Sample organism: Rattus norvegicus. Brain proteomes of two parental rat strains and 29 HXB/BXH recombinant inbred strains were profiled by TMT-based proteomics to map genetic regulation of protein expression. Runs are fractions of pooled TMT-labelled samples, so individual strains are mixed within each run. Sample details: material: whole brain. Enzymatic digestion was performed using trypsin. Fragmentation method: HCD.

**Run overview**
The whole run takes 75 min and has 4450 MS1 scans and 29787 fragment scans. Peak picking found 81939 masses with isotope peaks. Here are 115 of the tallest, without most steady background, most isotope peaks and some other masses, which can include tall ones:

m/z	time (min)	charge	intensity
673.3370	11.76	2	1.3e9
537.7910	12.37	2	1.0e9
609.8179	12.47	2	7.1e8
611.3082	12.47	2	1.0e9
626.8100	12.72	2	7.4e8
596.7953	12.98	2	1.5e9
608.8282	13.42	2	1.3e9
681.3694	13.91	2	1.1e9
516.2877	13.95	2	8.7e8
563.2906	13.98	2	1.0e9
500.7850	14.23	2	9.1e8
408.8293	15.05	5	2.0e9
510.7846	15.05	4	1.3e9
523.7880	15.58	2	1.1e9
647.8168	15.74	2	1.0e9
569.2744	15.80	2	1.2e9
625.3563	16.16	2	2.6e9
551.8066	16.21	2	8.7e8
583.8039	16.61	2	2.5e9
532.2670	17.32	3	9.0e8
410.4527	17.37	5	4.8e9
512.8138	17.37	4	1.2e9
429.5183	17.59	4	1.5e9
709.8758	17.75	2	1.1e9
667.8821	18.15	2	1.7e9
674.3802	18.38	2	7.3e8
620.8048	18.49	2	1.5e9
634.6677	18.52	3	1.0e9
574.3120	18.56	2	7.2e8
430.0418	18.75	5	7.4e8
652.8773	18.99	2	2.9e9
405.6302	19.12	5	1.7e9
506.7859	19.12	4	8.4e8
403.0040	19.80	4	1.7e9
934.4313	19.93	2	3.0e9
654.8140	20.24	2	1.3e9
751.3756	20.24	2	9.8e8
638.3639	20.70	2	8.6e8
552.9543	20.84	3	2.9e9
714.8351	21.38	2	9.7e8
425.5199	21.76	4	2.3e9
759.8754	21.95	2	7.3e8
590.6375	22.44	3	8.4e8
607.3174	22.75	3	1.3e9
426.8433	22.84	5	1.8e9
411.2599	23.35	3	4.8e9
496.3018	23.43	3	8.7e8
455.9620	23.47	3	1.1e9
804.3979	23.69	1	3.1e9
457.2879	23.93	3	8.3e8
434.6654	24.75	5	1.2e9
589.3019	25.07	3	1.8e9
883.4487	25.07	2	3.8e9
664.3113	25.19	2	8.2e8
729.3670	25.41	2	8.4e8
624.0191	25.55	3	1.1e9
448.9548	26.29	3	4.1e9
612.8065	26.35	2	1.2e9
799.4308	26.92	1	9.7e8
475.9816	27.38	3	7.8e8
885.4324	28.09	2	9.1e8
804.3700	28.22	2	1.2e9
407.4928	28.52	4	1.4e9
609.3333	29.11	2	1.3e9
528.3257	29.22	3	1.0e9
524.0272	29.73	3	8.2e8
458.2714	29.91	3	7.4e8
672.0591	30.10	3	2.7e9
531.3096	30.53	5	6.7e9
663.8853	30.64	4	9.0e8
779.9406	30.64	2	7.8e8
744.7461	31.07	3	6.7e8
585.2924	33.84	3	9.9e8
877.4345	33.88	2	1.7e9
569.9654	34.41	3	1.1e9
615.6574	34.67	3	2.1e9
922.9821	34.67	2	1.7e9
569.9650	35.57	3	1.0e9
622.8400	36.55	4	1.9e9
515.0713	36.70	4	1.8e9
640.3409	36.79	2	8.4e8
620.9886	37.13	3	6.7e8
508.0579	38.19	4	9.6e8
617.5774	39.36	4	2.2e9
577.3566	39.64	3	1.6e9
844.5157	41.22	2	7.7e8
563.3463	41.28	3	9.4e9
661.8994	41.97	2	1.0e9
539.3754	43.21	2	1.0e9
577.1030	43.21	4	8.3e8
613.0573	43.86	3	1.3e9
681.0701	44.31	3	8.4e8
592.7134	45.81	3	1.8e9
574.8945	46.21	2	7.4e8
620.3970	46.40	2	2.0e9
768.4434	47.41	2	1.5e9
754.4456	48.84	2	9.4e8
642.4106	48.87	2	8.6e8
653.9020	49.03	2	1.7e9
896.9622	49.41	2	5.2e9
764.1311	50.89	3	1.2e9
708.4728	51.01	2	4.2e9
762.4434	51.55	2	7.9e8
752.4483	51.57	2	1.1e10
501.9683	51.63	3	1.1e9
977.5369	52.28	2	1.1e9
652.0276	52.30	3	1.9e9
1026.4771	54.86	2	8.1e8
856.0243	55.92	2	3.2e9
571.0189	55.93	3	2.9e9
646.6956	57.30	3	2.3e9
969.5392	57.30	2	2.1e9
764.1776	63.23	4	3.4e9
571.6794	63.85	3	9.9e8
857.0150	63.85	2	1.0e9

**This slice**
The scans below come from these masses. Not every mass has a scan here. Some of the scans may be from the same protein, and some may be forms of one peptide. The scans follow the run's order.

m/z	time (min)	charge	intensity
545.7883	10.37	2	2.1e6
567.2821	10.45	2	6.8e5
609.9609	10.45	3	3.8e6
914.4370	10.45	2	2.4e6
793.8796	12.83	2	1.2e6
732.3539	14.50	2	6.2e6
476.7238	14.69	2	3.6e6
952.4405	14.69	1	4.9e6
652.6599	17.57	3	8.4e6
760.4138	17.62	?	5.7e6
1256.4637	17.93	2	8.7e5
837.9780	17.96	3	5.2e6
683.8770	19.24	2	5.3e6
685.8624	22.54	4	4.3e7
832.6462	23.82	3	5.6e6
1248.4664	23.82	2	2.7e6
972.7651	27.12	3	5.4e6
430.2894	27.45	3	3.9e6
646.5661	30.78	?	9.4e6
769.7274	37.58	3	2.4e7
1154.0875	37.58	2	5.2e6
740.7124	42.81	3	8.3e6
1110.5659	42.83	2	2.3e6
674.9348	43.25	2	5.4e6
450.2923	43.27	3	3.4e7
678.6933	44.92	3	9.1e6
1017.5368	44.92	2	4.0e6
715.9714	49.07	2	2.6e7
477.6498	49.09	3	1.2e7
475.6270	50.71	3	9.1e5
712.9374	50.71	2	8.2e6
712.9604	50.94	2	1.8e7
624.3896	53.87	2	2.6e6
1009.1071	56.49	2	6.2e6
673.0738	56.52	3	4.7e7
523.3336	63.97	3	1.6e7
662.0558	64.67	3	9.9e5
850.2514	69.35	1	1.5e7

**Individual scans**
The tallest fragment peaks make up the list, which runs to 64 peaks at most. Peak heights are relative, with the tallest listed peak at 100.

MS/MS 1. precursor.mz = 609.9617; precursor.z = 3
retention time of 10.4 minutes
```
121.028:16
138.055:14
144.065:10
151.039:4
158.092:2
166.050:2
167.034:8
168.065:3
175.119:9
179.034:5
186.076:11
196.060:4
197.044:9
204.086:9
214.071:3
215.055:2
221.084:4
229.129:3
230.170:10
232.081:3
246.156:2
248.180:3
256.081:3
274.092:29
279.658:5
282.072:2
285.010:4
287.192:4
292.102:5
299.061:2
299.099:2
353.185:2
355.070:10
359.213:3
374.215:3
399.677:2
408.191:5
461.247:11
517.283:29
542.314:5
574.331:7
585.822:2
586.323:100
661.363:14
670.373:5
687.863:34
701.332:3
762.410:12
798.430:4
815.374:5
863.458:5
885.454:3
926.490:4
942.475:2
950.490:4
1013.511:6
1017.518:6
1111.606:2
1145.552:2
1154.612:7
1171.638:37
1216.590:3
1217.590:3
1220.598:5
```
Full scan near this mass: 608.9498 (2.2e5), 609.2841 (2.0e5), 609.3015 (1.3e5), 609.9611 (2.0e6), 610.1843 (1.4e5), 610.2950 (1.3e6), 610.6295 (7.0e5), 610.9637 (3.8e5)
Proposed sequence: [+229.1629]-EGM[+15.9949]SNNSTTSISQAR
Confidence: fairly confident
From: Guanine nucleotide-binding protein subunit gamma (Gng4, A0A8I6AF64)
Annotated peaks:
y1-NH3 158.092
y1 175.119
y2-NH3 229.129
intact tag 230.170
y2 246.156
b1 359.213
y3 374.215
y4 461.247
y5 574.331
y6 661.363
y7 762.410
y8 863.458
y9 950.490

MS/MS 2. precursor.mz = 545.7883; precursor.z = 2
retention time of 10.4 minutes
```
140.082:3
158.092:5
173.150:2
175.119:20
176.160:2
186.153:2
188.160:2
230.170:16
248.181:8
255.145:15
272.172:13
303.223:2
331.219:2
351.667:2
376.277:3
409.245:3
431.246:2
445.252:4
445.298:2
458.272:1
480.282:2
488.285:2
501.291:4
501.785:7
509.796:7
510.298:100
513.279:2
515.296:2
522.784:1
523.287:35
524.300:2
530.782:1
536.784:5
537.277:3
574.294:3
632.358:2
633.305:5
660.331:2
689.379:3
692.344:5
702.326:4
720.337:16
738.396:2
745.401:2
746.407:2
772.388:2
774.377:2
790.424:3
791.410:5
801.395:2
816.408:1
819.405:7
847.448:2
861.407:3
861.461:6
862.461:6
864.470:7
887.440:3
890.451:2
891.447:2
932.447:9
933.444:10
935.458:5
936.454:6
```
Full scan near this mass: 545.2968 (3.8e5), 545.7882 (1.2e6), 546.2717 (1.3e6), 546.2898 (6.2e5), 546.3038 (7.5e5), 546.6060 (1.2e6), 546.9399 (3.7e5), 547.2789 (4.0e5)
Proposed sequence: [+229.1629]-SNDSSVPR
Confidence: confident
From: Sec1 family domain-containing protein 1 (Scfd1, Q62991)
Annotated peaks:
y1-NH3 158.092
y1 175.119
intact tag 230.170
y2-NH3 255.145
y2 272.172
b2 431.246
y4 458.272
parent-H2O²⁺ 536.784
parent-NH3²⁺ 537.277
b4 633.305
y6 660.331
a5 692.344
b5-H2O 702.326
b5 720.337
y7 774.377
a6 791.410
b6-H2O 801.395
b6 819.405

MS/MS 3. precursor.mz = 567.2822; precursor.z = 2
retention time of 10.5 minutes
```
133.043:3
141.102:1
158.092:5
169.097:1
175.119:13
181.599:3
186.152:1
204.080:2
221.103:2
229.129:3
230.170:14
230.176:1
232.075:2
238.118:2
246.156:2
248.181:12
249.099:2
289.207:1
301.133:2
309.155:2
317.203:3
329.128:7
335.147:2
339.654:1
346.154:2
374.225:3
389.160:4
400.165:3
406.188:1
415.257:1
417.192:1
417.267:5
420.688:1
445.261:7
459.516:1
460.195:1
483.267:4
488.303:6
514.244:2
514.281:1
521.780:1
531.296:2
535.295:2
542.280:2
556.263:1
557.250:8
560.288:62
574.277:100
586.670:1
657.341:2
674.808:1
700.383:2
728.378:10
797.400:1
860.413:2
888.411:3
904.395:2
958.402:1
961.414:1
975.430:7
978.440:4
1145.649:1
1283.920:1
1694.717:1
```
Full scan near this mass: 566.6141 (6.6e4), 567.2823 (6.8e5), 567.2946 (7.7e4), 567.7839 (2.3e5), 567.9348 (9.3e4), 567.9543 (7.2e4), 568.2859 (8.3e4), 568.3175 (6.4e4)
Proposed sequence: [+229.1629]-SGADPAC[+57.0215]AR
Confidence: confident
From: Polyisoprenoid diphosphate/phosphate phosphohydrolase PLPP6 (Plpp6, Q66H88)
Annotated peaks:
immonium C(cam) 133.043
internal PA-CO 141.102
y1-NH3 158.092
internal PA 169.097
y1 175.119
internal AC[+57.0215]-CO 204.080
y2-NH3 229.129
intact tag 230.170
internal AC[+57.0215] 232.075
y2 246.156
a1 289.207
b1 317.203
internal PAC[+57.0215] 329.128
b2 374.225
y3-NH3 389.160
internal PAC[+57.0215]A 400.165
y3 406.188
a3 417.267
b3 445.261
y4-NH3 460.195
b4-H2O 542.280
y5-NH3 557.250
b4 560.288
y5 574.277
b5 657.341
a6 700.383
b6 728.378
a7 860.413
b7 888.411

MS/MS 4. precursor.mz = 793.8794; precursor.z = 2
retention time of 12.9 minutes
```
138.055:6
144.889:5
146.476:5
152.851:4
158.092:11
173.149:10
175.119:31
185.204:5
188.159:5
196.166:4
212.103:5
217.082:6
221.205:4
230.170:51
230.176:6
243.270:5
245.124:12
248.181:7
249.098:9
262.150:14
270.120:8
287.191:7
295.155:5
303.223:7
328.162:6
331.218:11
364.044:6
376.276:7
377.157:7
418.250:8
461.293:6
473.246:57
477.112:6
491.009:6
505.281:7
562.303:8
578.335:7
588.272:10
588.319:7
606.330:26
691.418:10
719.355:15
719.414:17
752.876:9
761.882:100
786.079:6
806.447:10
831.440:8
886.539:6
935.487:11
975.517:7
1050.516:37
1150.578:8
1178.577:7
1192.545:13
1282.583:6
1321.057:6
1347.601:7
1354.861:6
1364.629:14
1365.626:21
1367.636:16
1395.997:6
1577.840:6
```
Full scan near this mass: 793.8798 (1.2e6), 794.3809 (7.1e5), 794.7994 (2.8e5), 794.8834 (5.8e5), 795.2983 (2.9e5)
Proposed sequence: [+229.1629]-TSSTLSEDQM[+15.9949]SR
Confidence: confident
From: Phosphatidylinositol 3-kinase catalytic subunit type 3 (Pik3c3, O88763)
Annotated peaks:
y1-NH3 158.092
y1 175.119
intact tag 230.170
y2-NH3 245.124
y2 262.150
a1 303.223
b1 331.218
b2 418.250
y4-CH4SO 473.246
b3 505.281
a4 578.335
y5-CH4SO 588.272
b4-H2O 588.319
b4 606.330
a5 691.418
b5 719.414
parent-CH4SO²⁺ 761.882
b6 806.447
b7 935.487
b8 1050.516
a9 1150.578
b9 1178.577
y11-CH4SO 1192.545

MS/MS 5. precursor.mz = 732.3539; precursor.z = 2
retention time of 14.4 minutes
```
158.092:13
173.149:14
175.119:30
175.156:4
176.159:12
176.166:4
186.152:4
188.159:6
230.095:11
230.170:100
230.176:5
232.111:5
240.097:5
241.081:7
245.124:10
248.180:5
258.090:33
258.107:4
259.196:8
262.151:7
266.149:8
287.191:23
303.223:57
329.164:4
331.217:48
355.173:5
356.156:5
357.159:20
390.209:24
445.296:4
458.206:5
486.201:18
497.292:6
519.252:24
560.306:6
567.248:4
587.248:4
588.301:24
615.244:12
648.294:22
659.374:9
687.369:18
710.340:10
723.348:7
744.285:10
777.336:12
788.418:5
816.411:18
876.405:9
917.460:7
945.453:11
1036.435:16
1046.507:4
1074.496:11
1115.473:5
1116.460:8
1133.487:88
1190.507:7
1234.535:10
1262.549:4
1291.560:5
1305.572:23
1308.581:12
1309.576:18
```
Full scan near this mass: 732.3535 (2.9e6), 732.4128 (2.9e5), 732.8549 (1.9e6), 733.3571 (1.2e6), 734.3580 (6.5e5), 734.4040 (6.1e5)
Proposed sequence: [+229.1629]-TPC[+57.0215]VEEEQSR
Confidence: confident
From: non-specific serine/threonine protein kinase (Ttbk1, A0A8I5ZQS3)
Annotated peaks:
y1-NH3 158.092
y1 175.119
internal PC[+57.0215]-CO 230.095
intact tag 230.170
internal EQ-H2O 240.097
y2-NH3 245.124
internal PC[+57.0215] 258.090
internal EQ 258.107
y2 262.151
a1 303.223
b1 331.217
internal PC[+57.0215]V 357.159
y3 390.209
internal PC[+57.0215]VE 486.201
y4 519.252
a3 560.306
y9²⁺ 567.248
b3 588.301
internal PC[+57.0215]VEE 615.244
y5 648.294
a4 659.374
b4 687.369
parent-H2O²⁺ 723.348
internal PC[+57.0215]VEEE 744.285
y6 777.336
a5 788.418
b5 816.411
y7 876.405
a6 917.460
b6 945.453
y8 1036.435
a7 1046.507
b7 1074.496
y9-H2O 1115.473
y9-NH3 1116.460
y9 1133.487

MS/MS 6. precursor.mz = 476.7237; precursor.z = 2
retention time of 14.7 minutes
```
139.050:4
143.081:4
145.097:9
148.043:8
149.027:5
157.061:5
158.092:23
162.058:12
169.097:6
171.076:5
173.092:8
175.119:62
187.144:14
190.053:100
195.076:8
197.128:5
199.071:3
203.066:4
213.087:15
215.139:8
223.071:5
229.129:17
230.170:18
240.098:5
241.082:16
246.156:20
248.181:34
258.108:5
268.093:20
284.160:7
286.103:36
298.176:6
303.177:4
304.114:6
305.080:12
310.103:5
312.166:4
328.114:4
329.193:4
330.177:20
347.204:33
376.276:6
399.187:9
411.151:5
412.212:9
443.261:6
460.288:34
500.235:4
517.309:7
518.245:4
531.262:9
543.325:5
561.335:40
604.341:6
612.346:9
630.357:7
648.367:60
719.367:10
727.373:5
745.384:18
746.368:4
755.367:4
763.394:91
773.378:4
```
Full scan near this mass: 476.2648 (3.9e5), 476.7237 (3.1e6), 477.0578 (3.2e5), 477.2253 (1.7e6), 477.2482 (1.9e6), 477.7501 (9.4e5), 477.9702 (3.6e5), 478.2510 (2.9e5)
Proposed sequence: [+42.0106]-M[+15.9949]DSTLTAR
Confidence: confident
From: Alanine--tRNA ligase, cytoplasmic (Aars1, P50475)
Annotated peaks:
internal TA-CO 145.097
y1-NH3 158.092
a1 162.058
internal TA 173.092
y1 175.119
internal TL-CO 187.144
b1 190.053
internal TL-H2O 197.128
internal DS 203.066
internal TL 215.139
y2-NH3 229.129
b2-CH4SO 241.082
y2 246.156
internal DST-H2O 286.103
internal DST 304.114
b2 305.080
b3-CH4SO 328.114
y3-H2O 329.193
y3-NH3 330.177
y3 347.204
y4-NH3 443.261
y4 460.288
y5-H2O 543.325
y5 561.335
y6-H2O 630.357
y6 648.367
y7-H2O 745.384
y7-NH3 746.368
y7 763.394

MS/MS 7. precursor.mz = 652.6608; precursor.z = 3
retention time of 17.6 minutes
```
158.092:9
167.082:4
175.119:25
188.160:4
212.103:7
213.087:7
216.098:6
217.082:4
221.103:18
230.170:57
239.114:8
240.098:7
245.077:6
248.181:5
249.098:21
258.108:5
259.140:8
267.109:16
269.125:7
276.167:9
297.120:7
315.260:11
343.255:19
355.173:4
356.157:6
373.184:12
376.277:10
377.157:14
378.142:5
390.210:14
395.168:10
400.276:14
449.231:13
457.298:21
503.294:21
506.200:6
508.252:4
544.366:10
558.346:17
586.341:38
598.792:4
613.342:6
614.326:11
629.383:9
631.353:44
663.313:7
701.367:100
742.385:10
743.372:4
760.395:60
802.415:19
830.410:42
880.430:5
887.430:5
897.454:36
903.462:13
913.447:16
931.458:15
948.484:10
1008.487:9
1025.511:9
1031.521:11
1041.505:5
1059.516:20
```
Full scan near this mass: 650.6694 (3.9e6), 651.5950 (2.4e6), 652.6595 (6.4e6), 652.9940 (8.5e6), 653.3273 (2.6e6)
Proposed sequence: [+229.1629]-LGGEDETQHEQLNTR
Confidence: confident
From: ADAM metallopeptidase domain 22 (Adam22, A0A8I5Y6E8)
Annotated peaks:
y1-NH3 158.092
y1 175.119
internal NT 216.098
internal ED-CO 217.082
intact tag 230.170
internal HE-CO 239.114
internal EQ-H2O 240.098
internal ED 245.077
internal HE-H2O 249.098
internal EQ 258.108
y2-NH3 259.140
internal HE 267.109
y2 276.167
a1 315.260
b1 343.255
y3-NH3 373.184
internal QHE-H2O 377.157
y3 390.210
internal QHE 395.168
b2 400.276
y7²⁺ 449.231
b3 457.298
y4 503.294
internal HEQL 508.252
a4 558.346
b4 586.341
b9²⁺ 598.792
y5-H2O 613.342
y5-NH3 614.326
y5 631.353
b10²⁺ 663.313
b5 701.367
y6-H2O 742.385
y6-NH3 743.372
y6 760.395
a6 802.415
b6 830.410
y7-NH3 880.430
y7 897.454
a7 903.462
b7-H2O 913.447
b7 931.458
y8-NH3 1008.487
y8 1025.511
a8 1031.521
b8-H2O 1041.505
b8 1059.516

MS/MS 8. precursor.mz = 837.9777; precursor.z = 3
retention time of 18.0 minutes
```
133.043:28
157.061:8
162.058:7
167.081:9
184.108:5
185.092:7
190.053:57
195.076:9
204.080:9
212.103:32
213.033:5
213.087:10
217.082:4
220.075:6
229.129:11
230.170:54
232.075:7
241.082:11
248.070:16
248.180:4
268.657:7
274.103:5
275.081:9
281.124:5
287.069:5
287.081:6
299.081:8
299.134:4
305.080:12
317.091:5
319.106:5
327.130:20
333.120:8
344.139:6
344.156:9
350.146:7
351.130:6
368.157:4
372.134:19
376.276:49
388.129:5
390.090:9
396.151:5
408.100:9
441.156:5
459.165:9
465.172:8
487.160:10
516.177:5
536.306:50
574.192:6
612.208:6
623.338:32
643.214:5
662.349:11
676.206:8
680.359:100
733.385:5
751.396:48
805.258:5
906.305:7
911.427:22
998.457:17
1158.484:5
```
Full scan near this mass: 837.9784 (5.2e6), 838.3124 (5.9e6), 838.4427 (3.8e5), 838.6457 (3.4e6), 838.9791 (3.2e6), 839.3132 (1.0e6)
Proposed sequence: [+42.0106]-M[+15.9949]DPNC[+57.0215]SC[+57.0215]ATDGSC[+57.0215]SC[+57.0215]AGSC[+57.0215]K[+229.1629]
Confidence: confident
From: Metallothionein-2 (Mt2, P04355)
Annotated peaks:
immonium C(cam) 133.043
a1 162.058
internal PN-CO 184.108
internal DP-CO 185.092
b1 190.053
internal C[+57.0215]A-CO 204.080
internal PN 212.103
internal DP 213.087
internal TD 217.082
internal C[+57.0215]S-CO 220.075
intact tag 230.170
internal C[+57.0215]A 232.075
b2-CH4SO 241.082
internal C[+57.0215]S 248.070
y2²⁺ 268.657
internal TDG 274.103
internal NC[+57.0215] 275.081
b2-H2O 287.069
b2 305.080
internal SC[+57.0215]A 319.106
internal DPN 327.130
internal C[+57.0215]AT 333.120
internal PNC[+57.0215] 372.134
y1 376.276
internal C[+57.0215]SC[+57.0215]-H2O 390.090
internal C[+57.0215]SC[+57.0215] 408.100
internal PNC[+57.0215]S 459.165
internal DPNC[+57.0215] 487.160
b4 516.177
y2 536.306
b5-CH4SO 612.208
y3 623.338
y4-H2O 662.349
b5 676.206
y4 680.359
y5-H2O 733.385
y5 751.396
y6 911.427
y7 998.457
y8 1158.484

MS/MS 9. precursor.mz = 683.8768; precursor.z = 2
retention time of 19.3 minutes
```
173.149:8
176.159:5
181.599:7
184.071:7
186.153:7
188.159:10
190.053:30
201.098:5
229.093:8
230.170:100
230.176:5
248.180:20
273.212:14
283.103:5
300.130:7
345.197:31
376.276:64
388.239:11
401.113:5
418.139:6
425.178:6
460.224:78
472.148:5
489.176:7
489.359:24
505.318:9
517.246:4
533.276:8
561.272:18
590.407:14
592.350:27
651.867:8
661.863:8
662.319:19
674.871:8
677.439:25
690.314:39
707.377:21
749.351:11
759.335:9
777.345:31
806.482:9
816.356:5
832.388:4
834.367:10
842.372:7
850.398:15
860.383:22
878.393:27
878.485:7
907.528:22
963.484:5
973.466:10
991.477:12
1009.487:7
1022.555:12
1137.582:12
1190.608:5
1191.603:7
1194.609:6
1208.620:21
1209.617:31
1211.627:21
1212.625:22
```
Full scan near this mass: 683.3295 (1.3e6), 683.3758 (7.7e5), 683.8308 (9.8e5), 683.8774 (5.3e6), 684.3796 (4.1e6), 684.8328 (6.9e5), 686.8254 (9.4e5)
Proposed sequence: [+229.1629]-DDTESTLK[+229.1629]
Confidence: confident
From: Symplekin scaffold protein (Sympk, A0A0G2K1E5)
Annotated peaks:
intact tag 230.170
b1 345.197
y1 376.276
b2 460.224
y2 489.359
a3 533.276
b3 561.272
y3 590.407
a4 662.319
parent-H2O²⁺ 674.871
y4 677.439
b4 690.314
a5 749.351
b5-H2O 759.335
b5 777.345
y5 806.482
a6 850.398
b6-H2O 860.383
b6 878.393
y6 907.528
a7 963.484
b7-H2O 973.466
b7 991.477
y7 1022.555

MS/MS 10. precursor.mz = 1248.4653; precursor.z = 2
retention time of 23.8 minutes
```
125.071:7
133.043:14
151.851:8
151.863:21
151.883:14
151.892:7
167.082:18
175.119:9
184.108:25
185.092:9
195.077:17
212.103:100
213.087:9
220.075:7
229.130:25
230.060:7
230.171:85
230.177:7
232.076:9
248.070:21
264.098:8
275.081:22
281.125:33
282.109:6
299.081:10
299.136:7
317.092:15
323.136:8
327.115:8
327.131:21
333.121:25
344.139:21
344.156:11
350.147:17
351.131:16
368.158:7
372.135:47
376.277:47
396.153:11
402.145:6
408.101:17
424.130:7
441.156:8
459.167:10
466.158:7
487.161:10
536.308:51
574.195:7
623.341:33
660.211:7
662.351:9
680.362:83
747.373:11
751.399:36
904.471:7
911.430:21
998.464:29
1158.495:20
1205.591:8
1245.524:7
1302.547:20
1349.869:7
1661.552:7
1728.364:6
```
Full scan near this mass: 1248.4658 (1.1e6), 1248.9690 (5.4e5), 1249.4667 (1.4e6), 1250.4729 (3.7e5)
Relative to scan 8, this peptide measures about 16.00 Da lighter. Recurring here: that scan's y1, y2, y3, y4, y5, y6, y7 and y8. Shifted by that mass: scan 8's b5 to 660.211.
Proposed sequence: [+42.0106]-MDPNC[+57.0215]SC[+57.0215]ATDGSC[+57.0215]SC[+57.0215]AGSC[+57.0215]K[+229.1629]
Confidence: confident
From: Metallothionein-2 (Mt2, P04355)
Annotated peaks:
immonium C(cam) 133.043
intact tag 230.171
internal DPN 327.131
internal C[+57.0215]AT 333.121
internal PNC[+57.0215] 372.135
y1 376.277
internal C[+57.0215]SC[+57.0215] 408.101
internal PNC[+57.0215]S 459.167
internal DPNC[+57.0215] 487.161
y2 536.308
y3 623.341
b5 660.211
y4-H2O 662.351
y4 680.362
y5 751.399
y6 911.430
y7 998.464
y8 1158.495
y9 1245.524
y10 1302.547

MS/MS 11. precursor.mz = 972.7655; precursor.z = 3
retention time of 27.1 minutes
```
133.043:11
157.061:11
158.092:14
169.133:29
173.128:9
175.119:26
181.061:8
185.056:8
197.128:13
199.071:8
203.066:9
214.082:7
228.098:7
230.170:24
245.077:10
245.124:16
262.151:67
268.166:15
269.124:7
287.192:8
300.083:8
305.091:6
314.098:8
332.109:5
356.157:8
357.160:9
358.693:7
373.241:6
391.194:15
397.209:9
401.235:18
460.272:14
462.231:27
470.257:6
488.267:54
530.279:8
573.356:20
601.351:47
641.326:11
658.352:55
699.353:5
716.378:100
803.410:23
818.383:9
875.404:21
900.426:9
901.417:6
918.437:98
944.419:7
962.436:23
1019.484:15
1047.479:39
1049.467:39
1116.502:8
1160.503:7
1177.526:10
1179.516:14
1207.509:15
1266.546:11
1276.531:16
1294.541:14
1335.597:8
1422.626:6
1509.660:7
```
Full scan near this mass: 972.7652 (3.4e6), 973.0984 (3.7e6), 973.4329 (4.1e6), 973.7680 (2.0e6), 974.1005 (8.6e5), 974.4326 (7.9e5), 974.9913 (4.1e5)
Proposed sequence: [+229.1629]-GNSLDSDEC[+57.0215]SLSSGTQSSGC[+57.0215]PVAESR
Confidence: confident
From: TIAM Rac1 associated GEF 2 (Tiam2, D3ZMS5)
Annotated peaks:
immonium C(cam) 133.043
y1-NH3 158.092
internal PV-CO 169.133
y1 175.119
internal DS-H2O 185.056
internal PV 197.128
internal DS 203.066
intact tag 230.170
internal DE 245.077
y2-NH3 245.124
y2 262.151
internal PVA 268.166
b1 287.192
internal SGC[+57.0215] 305.091
internal SDE-H2O 314.098
internal SDE 332.109
internal C[+57.0215]PV 357.160
a2 373.241
y3 391.194
internal PVAE 397.209
b2 401.235
a3 460.272
y4 462.231
b3-H2O 470.257
b3 488.267
a4 573.356
b4 601.351
y6-NH3 641.326
y6 658.352
b5-NH3 699.353
b5 716.378
b6 803.410
y7 818.383
y8 875.404
b7-H2O 900.426
b7-NH3 901.417
b7 918.437
y9-H2O 944.419
y9 962.436
a8 1019.484
b8 1047.479
y10 1049.467
y11-NH3 1160.503
y11 1177.526
a9 1179.516
b9 1207.509
a10 1266.546
b10-H2O 1276.531
b10 1294.541
y13 1335.597
y14 1422.626
y15 1509.660

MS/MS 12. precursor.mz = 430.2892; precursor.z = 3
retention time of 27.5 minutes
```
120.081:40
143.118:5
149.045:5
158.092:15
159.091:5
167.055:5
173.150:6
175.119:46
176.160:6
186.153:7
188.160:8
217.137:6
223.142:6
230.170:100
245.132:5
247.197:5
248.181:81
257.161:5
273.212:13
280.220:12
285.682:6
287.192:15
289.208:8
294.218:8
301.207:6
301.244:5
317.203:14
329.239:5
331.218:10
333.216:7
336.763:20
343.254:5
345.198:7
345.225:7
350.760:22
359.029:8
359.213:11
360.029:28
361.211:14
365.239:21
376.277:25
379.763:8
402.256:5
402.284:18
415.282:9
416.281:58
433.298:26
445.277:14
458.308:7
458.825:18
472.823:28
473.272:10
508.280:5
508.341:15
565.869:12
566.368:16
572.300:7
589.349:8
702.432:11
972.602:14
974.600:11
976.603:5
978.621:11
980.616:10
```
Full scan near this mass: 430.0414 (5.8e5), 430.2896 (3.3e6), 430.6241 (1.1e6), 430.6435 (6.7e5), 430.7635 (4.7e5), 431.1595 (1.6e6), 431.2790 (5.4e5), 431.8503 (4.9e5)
Proposed sequence: [+229.1629]-K[+229.1629]LMLAVR
Confidence: fairly confident
Alternatives: [+229.1629]-K[+229.1629]IMLAVR, doubtful
From: Caskin-1 (Caskin1, Q8VHK2)
Annotated peaks (top candidate):
y1-NH3 158.092
y1 175.119
intact tag 230.170
y2-NH3 257.161
b1²⁺ 294.218
y3 345.225
b2²⁺ 350.760
b3²⁺ 416.281
y4 458.308
b4²⁺ 472.823
b5²⁺ 508.341
y5 589.349
y6 702.432

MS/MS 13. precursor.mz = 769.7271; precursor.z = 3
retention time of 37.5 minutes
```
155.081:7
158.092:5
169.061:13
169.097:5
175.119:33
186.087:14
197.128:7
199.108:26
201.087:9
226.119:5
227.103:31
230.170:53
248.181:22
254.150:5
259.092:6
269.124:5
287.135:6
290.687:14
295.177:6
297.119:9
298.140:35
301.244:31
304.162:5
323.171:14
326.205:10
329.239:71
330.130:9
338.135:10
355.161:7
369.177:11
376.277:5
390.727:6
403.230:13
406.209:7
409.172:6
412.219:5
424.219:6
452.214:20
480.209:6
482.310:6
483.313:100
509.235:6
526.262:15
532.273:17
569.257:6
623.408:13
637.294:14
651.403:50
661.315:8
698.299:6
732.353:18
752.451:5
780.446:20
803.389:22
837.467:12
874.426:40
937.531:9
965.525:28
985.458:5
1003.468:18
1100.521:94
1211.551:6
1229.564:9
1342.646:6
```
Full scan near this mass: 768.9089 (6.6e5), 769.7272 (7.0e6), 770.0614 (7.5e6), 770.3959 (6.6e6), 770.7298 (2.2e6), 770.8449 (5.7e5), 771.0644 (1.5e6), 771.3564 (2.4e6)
Proposed sequence: [+229.1629]-VPGPAEGQLEPEAAAEEVER
Confidence: confident
From: Transmembrane protein 132A (Tmem132a, Q80WF4)
Annotated peaks:
internal PG 155.081
y1-NH3 158.092
internal PA 169.097
y1 175.119
internal GQ 186.087
internal EP-CO 199.108
internal AE 201.087
internal GPA 226.119
internal EP 227.103
intact tag 230.170
internal EE 259.092
y2-NH3 287.135
internal PAE 298.140
a1 301.244
y2 304.162
internal PGPA 323.171
b1 329.239
internal AEE 330.130
internal GPAE 355.161
internal PEAA 369.177
y3 403.230
internal PGPAE 452.214
b3 483.313
internal PGPAEG 509.235
y4 532.273
internal PEAAAE 569.257
a5 623.408
b5 651.403
y5 661.315
y6 732.353
a6 752.451
b6 780.446
y7 803.389
b7 837.467
y8 874.426
a8 937.531
b8 965.525
y9-H2O 985.458
y9 1003.468
y10 1100.521
y11-H2O 1211.551
y11 1229.564
y12 1342.646

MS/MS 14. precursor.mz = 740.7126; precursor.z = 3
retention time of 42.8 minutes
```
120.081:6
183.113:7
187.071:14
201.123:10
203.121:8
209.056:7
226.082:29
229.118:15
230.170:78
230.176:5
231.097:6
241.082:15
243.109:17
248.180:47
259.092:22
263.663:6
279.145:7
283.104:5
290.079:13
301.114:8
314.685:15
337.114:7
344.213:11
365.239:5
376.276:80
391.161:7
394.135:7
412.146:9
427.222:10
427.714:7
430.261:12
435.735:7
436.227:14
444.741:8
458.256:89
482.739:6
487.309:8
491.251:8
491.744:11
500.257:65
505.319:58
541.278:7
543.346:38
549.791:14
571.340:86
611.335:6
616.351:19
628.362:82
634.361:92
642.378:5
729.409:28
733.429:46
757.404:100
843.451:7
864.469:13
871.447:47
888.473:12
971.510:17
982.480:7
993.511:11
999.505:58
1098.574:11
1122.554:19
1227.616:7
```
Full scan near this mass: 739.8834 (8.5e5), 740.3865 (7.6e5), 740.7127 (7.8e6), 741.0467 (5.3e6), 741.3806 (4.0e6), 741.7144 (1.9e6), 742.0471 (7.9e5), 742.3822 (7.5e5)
Proposed sequence: [+229.1629]-GGNLGENQVEEMVEEK[+229.1629]
Confidence: confident
From: Caldesmon 1 (Cald1, A0A8I6GCL3)
Annotated peaks:
internal GE 187.071
internal VE-CO 201.123
internal VE 229.118
intact tag 230.170
internal EE-CO 231.097
internal EE-H2O 241.082
internal NQ 243.109
internal EE 259.092
internal GEN-H2O 283.104
internal GEN 301.114
b2 344.213
y1 376.276
a3 430.261
b3 458.256
y2-H2O 487.309
y2 505.319
a4 543.346
b4 571.340
b5-NH3 611.335
y3-H2O 616.351
b5 628.362
y3 634.361
a6 729.409
y4 733.429
b6 757.404
a7 843.451
y5 864.469
b7 871.447
a8 971.510
b8-NH3 982.480
y6 993.511
b8 999.505
b9 1098.574
y7 1122.554
b10 1227.616

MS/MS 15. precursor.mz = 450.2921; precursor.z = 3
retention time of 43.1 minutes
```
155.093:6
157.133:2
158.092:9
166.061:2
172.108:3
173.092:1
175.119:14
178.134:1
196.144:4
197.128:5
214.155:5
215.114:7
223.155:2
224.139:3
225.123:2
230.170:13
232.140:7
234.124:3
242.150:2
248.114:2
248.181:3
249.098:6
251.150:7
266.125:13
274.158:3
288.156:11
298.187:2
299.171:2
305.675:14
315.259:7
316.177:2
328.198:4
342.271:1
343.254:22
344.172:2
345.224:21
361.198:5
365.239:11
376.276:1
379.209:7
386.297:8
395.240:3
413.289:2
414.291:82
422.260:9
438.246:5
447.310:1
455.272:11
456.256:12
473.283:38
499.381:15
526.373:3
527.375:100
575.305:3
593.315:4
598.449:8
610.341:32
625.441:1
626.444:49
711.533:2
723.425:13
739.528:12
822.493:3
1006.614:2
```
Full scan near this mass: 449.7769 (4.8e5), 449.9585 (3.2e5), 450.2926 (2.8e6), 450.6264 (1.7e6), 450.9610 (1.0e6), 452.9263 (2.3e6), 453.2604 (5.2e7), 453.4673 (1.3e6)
Proposed sequence: [+229.1629]-LALVLHQLGR
Confidence: confident
From: Tetratricopeptide repeat protein 7B (Ttc7b, A0A8I6A7F1)
Annotated peaks:
y1-NH3 158.092
y1 175.119
internal QL-CO 214.155
y2-NH3 215.114
internal LH-CO 223.155
intact tag 230.170
y2 232.140
internal QL 242.150
internal LH 251.150
internal HQ 266.125
internal QLG 299.171
y5²⁺ 305.675
a1 315.259
y3-NH3 328.198
b1 343.254
y3 345.224
internal LHQ 379.209
a2 386.297
b2 414.291
y4-H2O 455.272
y4-NH3 456.256
y4 473.283
a3 499.381
b3 527.375
y5-NH3 593.315
a4 598.449
y5 610.341
b4 626.444
a5 711.533
y6 723.425
b5 739.528
y7 822.493
y9 1006.614

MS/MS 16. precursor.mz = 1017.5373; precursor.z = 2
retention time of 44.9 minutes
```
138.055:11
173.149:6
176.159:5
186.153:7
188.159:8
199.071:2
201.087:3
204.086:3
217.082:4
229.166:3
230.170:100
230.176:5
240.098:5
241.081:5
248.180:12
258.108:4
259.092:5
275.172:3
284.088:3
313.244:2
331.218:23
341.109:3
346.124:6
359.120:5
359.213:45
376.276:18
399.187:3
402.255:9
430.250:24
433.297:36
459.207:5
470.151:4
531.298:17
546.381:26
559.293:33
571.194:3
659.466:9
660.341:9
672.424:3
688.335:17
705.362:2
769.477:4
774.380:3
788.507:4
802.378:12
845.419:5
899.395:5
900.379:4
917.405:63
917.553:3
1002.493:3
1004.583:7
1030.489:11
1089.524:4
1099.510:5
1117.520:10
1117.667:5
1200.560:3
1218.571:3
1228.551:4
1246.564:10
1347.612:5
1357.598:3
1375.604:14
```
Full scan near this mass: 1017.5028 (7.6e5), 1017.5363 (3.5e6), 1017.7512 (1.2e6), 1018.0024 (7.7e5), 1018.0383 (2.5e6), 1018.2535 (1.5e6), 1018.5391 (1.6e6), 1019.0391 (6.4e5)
Proposed sequence: [+229.1629]-EAEENDLSEEILGK[+229.1629]
Confidence: confident
From: Disks large-associated protein 2 (Dlgap2, P97837)
Annotated peaks:
internal SE-H2O 199.071
internal AE 201.087
internal SE 217.082
intact tag 230.170
internal EE-H2O 241.081
internal EE 259.092
a1 331.218
internal END-H2O 341.109
internal SEE 346.124
internal END 359.120
b1 359.213
y1 376.276
a2 402.255
b2 430.250
y2 433.297
internal LSEE 459.207
a3 531.298
y3 546.381
b3 559.293
y4 659.466
a4 660.341
b4 688.335
a5 774.380
y5 788.507
b5 802.378
b6-H2O 899.395
b6-NH3 900.379
b6 917.405
y6 917.553
a7 1002.493
y7 1004.583
b7 1030.489
a8 1089.524
b8-H2O 1099.510
b8 1117.520
y8 1117.667
a9 1218.571
b9-H2O 1228.551
b9 1246.564
a10 1347.612
b10-H2O 1357.598
b10 1375.604

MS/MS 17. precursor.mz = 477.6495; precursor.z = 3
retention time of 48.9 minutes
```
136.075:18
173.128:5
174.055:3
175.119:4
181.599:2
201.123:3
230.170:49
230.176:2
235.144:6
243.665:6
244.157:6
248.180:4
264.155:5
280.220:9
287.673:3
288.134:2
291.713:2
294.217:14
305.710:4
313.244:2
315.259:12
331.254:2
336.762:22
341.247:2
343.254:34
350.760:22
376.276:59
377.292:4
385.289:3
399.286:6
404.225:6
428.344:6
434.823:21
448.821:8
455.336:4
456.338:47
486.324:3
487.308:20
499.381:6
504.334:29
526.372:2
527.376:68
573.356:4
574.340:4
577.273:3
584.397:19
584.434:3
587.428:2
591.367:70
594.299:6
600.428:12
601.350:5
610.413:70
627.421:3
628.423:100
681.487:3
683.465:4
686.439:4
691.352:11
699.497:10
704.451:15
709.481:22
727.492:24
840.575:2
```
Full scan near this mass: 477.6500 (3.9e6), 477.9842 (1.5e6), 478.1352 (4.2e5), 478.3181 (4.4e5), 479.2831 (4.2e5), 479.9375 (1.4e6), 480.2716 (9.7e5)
Proposed sequence: [+229.1629]-LLATVLSQK[+229.1629]
Confidence: confident
From: Caskin-1 (Caskin1, Q8VHK2)
Annotated peaks:
internal TV-CO 173.128
internal TV 201.123
intact tag 230.170
y2-NH3²⁺ 244.157
y3-NH3²⁺ 287.673
a1 315.259
b1 343.254
y1 376.276
a2 428.344
b2 456.338
y2-H2O 486.324
y2-NH3 487.308
a3 499.381
y2 504.334
b3 527.376
y3-H2O 573.356
y3-NH3 574.340
y3 591.367
a4 600.428
b4-H2O 610.413
b4 628.423
y4-H2O 686.439
a5 699.497
y4 704.451
b5-H2O 709.481
b5 727.492
b6 840.575

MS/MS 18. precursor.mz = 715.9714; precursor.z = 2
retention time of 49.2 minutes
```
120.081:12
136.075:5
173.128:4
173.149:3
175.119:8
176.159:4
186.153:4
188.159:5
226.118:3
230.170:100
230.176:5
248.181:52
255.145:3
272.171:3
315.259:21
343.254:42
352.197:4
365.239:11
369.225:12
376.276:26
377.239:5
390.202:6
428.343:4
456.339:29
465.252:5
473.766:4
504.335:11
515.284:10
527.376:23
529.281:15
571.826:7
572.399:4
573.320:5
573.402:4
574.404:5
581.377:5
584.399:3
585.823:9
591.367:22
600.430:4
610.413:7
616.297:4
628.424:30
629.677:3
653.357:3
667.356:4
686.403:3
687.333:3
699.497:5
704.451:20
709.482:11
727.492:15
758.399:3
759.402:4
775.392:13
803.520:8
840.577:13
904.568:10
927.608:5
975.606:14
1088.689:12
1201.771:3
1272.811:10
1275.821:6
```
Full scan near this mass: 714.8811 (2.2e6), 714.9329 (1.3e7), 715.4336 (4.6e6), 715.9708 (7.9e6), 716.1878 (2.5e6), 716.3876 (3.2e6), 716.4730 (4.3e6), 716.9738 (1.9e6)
The same neutral mass as scan 17, at another charge and at about the same time. Recurring here: that scan's b3, b4, b5, b6, y1, y2, y3 and y4.
Proposed sequence: [+229.1629]-LLATVLSQK[+229.1629]
Confidence: confident
From: Caskin-1 (Caskin1, Q8VHK2)
Annotated peaks:
intact tag 230.170
a1 315.259
b1 343.254
y1 376.276
a2 428.343
b2 456.339
y2 504.335
b3 527.376
y3 591.367
a4 600.430
b4-H2O 610.413
b4 628.424
a5 699.497
y4 704.451
b5-H2O 709.482
b5 727.492
y5 803.520
b6 840.577
y6 904.568
b7 927.608
y7 975.606
y8 1088.689

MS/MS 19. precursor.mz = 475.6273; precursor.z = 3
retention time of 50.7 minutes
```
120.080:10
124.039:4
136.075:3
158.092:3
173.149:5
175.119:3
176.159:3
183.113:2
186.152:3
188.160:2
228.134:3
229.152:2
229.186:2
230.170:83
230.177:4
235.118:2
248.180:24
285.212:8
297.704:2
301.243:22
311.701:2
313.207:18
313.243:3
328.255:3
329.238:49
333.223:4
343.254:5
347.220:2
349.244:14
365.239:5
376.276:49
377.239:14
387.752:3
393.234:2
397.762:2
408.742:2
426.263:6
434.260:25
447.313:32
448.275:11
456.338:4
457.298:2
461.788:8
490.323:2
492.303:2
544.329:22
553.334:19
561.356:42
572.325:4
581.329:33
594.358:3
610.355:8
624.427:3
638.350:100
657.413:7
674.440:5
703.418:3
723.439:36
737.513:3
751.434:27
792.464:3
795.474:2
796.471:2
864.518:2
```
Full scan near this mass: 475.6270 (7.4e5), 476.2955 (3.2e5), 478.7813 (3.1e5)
Proposed sequence: [+229.1629]-FGFGLLNAK[+229.1629]
Confidence: confident
From: Neuroendocrine convertase 1 (Pcsk1, P28840)
Annotated peaks:
immonium F 120.080
internal LN 228.134
intact tag 230.170
a1 349.244
y1 376.276
b1 377.239
b2 434.260
y2 447.313
y3-NH3 544.329
a3 553.334
y3 561.356
b3 581.329
a4 610.355
b4 638.350
y4-NH3 657.413
y4 674.440
a5 723.439
b5 751.434
b6 864.518

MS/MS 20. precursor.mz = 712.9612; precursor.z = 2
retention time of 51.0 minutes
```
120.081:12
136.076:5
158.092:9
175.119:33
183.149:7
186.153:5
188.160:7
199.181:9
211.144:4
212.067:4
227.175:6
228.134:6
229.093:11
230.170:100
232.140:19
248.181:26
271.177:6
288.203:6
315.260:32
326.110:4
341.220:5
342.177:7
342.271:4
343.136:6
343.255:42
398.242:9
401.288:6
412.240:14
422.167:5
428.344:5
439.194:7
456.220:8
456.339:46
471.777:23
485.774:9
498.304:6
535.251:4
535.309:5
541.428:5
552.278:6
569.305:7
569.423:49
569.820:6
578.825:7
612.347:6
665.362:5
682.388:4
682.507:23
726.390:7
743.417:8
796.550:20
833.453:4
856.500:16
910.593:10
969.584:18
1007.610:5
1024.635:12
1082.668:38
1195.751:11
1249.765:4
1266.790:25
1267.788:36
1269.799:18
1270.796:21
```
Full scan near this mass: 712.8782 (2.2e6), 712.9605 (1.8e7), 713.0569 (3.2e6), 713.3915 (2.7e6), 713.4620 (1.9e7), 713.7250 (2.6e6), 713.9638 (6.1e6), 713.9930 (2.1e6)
Proposed sequence: [+229.1629]-ILILNNNLLR
Confidence: confident
From: SLIT and NTRK-like family, member 1 (Slitrk1, D3Z8D8)
Annotated peaks:
y1-NH3 158.092
y1 175.119
internal LI-CO 199.181
internal LI 227.175
internal LN 228.134
internal NN 229.093
intact tag 230.170
y2-NH3 271.177
y2 288.203
a1 315.260
internal ILN 341.220
internal LNN 342.177
internal NNN 343.136
b1 343.255
y3 401.288
a2 428.344
internal LNNN 456.220
b2 456.339
y4-NH3 498.304
a3 541.428
b3 569.423
y5-NH3 612.347
b4 682.507
y6-NH3 726.390
y6 743.417
b5 796.550
y7 856.500
b6 910.593
y8 969.584
b7-NH3 1007.610
b7 1024.635
y9 1082.668

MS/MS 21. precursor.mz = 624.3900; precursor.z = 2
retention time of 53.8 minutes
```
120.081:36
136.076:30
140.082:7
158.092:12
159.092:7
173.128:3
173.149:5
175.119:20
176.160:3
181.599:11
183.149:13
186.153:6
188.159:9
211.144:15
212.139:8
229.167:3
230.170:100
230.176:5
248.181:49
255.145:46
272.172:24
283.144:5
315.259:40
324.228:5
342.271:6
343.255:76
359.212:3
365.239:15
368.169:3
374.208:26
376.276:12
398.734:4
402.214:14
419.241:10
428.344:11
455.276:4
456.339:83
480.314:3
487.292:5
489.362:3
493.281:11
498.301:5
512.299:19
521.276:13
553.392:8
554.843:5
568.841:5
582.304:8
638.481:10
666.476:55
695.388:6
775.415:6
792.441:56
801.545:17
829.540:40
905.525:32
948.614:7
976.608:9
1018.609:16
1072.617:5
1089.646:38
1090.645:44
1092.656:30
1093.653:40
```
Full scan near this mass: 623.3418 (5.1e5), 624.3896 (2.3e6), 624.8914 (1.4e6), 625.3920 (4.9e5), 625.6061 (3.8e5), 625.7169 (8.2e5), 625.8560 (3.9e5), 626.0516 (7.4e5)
Proposed sequence: [+229.1629]-LLPLYFPR
Confidence: confident
From: Ganglioside-induced differentiation-associated-protein 2 (Gdap2, Q66H63)
Annotated peaks:
immonium F 120.081
immonium Y 136.076
y1-NH3 158.092
y1 175.119
internal LP-CO 183.149
internal LP 211.144
intact tag 230.170
y2-NH3 255.145
y2 272.172
y4-NH3²⁺ 283.144
a1 315.259
internal LPL 324.228
b1 343.255
internal PLY 374.208
y3-NH3 402.214
y3 419.241
a2 428.344
b2 456.339
internal LPLY 487.292
internal PLYF 521.276
b3 553.392
y4 582.304
a4 638.481
b4 666.476
y5 695.388
y6-NH3 775.415
y6 792.441
a5 801.545
b5 829.540
y7 905.525
a6 948.614
b6 976.608

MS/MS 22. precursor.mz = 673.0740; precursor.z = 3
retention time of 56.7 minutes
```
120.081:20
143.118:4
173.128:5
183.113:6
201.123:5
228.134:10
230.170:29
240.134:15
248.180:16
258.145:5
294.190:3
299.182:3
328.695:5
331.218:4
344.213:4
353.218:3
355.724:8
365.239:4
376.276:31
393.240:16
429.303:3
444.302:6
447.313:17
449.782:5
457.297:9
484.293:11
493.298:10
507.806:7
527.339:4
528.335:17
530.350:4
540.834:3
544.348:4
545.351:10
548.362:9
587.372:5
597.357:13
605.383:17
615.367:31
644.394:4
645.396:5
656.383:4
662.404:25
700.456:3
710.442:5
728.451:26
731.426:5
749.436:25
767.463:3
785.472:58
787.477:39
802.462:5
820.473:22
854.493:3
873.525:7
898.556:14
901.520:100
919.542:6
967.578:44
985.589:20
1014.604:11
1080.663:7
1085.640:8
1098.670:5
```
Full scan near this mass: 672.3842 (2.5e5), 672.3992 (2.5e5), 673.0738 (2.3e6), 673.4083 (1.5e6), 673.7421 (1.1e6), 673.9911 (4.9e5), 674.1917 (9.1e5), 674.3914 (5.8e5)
Proposed sequence: [+229.1629]-NLASLGLSLVASGGTAK[+229.1629]
Confidence: confident
From: Bifunctional purine biosynthesis protein ATIC (Atic, O35567)
Annotated peaks:
internal SL-CO 173.128
internal SL-H2O 183.113
internal SL 201.123
intact tag 230.170
internal SLG-H2O 240.134
internal SLG 258.145
y4-H2O²⁺ 294.190
b1 344.213
y1 376.276
a2 429.303
y2 447.313
b2 457.297
y9-H2O²⁺ 507.806
b3 528.335
y3-H2O 530.350
y3 548.362
y4-H2O 587.372
b4-H2O 597.357
y4 605.383
b4 615.367
y5-H2O 644.394
y5 662.404
a5 700.456
b5-H2O 710.442
b5 728.451
y6-H2O 731.426
y6 749.436
b6-H2O 767.463
b6 785.472
y7-H2O 802.462
y7 820.473
b7 898.556
y8 919.542
b8-H2O 967.578
b8 985.589
b9-H2O 1080.663
b9 1098.670

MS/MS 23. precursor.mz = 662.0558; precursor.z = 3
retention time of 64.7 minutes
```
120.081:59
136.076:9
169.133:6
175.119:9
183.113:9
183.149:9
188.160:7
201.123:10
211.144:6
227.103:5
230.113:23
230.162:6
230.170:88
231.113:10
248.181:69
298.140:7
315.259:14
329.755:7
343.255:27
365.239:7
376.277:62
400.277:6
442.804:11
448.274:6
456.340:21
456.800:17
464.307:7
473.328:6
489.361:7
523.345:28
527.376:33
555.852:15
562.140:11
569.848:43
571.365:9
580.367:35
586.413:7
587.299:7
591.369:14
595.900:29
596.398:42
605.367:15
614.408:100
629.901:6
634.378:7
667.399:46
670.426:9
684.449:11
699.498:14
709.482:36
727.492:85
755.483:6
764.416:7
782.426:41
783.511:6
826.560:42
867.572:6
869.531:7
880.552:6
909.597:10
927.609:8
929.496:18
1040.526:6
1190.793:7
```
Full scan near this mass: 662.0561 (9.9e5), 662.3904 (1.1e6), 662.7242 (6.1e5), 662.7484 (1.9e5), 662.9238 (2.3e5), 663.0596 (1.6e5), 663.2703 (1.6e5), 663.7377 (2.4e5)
Proposed sequence: [+229.1629]-ILASLVTQFDSGFK[+229.1629]
Confidence: confident
From: Symplekin scaffold protein (Sympk, A0A0G2K1E5)
Annotated peaks:
immonium F 120.081
internal SL-H2O 183.113
internal SL 201.123
internal TQ 230.113
intact tag 230.170
a1 315.259
b1 343.255
y1 376.277
b2 456.340
y2 523.345
b3 527.376
y3 580.367
a4 586.413
b4-H2O 596.398
b4 614.408
y4 667.399
a5 699.498
b5-H2O 709.482
b5 727.492
y5-H2O 764.416
y5 782.426
b6 826.560
b7-H2O 909.597
b7 927.609
y6 929.496
y7-NH3 1040.526

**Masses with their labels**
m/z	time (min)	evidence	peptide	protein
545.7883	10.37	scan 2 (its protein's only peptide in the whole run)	[+229.1629]-SNDSSVPR	Scfd1 (rests on one peptide)
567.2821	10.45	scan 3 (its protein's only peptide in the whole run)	[+229.1629]-SGADPAC[+57.0215]AR	Plpp6 (rests on one peptide)
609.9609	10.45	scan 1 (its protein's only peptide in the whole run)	[+229.1629]-EGM[+15.9949]SNNSTTSISQAR	Gng4 (rests on one peptide)
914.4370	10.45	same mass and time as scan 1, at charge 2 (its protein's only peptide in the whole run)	[+229.1629]-EGM[+15.9949]SNNSTTSISQAR	Gng4 (rests on one peptide)
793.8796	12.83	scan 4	[+229.1629]-TSSTLSEDQM[+15.9949]SR	Pik3c3
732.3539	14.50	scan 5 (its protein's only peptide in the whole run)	[+229.1629]-TPC[+57.0215]VEEEQSR	Ttbk1 (rests on one peptide)
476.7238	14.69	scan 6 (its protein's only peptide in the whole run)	[+42.0106]-M[+15.9949]DSTLTAR	Aars1 (rests on one peptide)
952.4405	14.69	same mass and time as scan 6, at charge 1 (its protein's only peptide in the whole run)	[+42.0106]-M[+15.9949]DSTLTAR	Aars1 (rests on one peptide)
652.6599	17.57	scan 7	[+229.1629]-LGGEDETQHEQLNTR	Adam22
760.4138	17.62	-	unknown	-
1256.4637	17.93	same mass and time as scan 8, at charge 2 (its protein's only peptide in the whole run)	[+42.0106]-M[+15.9949]DPNC[+57.0215]SC[+57.0215]ATDGSC[+57.0215]SC[+57.0215]AGSC[+57.0215]K[+229.1629]	Mt2 (rests on one peptide)
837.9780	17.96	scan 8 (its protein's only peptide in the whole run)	[+42.0106]-M[+15.9949]DPNC[+57.0215]SC[+57.0215]ATDGSC[+57.0215]SC[+57.0215]AGSC[+57.0215]K[+229.1629]	Mt2 (rests on one peptide)
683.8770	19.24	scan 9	[+229.1629]-DDTESTLK[+229.1629]	Sympk
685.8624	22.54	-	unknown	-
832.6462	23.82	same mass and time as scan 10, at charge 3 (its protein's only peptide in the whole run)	[+42.0106]-MDPNC[+57.0215]SC[+57.0215]ATDGSC[+57.0215]SC[+57.0215]AGSC[+57.0215]K[+229.1629]	Mt2 (rests on one peptide)
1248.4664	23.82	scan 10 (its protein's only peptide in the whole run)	[+42.0106]-MDPNC[+57.0215]SC[+57.0215]ATDGSC[+57.0215]SC[+57.0215]AGSC[+57.0215]K[+229.1629]	Mt2 (rests on one peptide)
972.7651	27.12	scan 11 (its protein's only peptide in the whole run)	[+229.1629]-GNSLDSDEC[+57.0215]SLSSGTQSSGC[+57.0215]PVAESR	Tiam2 (rests on one peptide)
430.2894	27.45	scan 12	[+229.1629]-K[+229.1629]LMLAVR	Caskin1
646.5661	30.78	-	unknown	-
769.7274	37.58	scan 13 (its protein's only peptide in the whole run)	[+229.1629]-VPGPAEGQLEPEAAAEEVER	Tmem132a (rests on one peptide)
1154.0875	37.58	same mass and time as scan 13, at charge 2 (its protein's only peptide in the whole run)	[+229.1629]-VPGPAEGQLEPEAAAEEVER	Tmem132a (rests on one peptide)
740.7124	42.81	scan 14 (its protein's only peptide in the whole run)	[+229.1629]-GGNLGENQVEEMVEEK[+229.1629]	Cald1 (rests on one peptide)
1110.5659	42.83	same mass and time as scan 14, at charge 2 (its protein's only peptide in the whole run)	[+229.1629]-GGNLGENQVEEMVEEK[+229.1629]	Cald1 (rests on one peptide)
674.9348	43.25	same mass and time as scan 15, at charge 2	[+229.1629]-LALVLHQLGR	Ttc7b
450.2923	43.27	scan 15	[+229.1629]-LALVLHQLGR	Ttc7b
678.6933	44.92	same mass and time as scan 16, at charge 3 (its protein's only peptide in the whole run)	[+229.1629]-EAEENDLSEEILGK[+229.1629]	Dlgap2 (rests on one peptide)
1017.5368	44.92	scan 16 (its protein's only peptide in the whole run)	[+229.1629]-EAEENDLSEEILGK[+229.1629]	Dlgap2 (rests on one peptide)
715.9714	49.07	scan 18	[+229.1629]-LLATVLSQK[+229.1629]	Caskin1
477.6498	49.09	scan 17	[+229.1629]-LLATVLSQK[+229.1629]	Caskin1
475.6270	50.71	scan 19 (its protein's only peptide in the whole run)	[+229.1629]-FGFGLLNAK[+229.1629]	Pcsk1 (rests on one peptide)
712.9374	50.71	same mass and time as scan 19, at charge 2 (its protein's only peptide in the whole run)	[+229.1629]-FGFGLLNAK[+229.1629]	Pcsk1 (rests on one peptide)
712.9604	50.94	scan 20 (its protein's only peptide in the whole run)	[+229.1629]-ILILNNNLLR	Slitrk1 (rests on one peptide)
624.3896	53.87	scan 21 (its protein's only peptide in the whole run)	[+229.1629]-LLPLYFPR	Gdap2 (rests on one peptide)
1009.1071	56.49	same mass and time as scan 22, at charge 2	[+229.1629]-NLASLGLSLVASGGTAK[+229.1629]	Atic
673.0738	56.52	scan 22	[+229.1629]-NLASLGLSLVASGGTAK[+229.1629]	Atic
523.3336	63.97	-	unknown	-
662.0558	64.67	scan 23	[+229.1629]-ILASLVTQFDSGFK[+229.1629]	Sympk
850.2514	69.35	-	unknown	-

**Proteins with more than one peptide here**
- Scans 9 and 23: 2 peptides of Symplekin scaffold protein (Sympk, A0A0G2K1E5). These scans cover residues 469-476 and 706-719 of its 1398 residues.
- Scans 12, 17 and 18: 2 peptides of Caskin-1 (Caskin1, Q8VHK2). These scans cover residues 414-422 and 596-602 of its 1430 residues.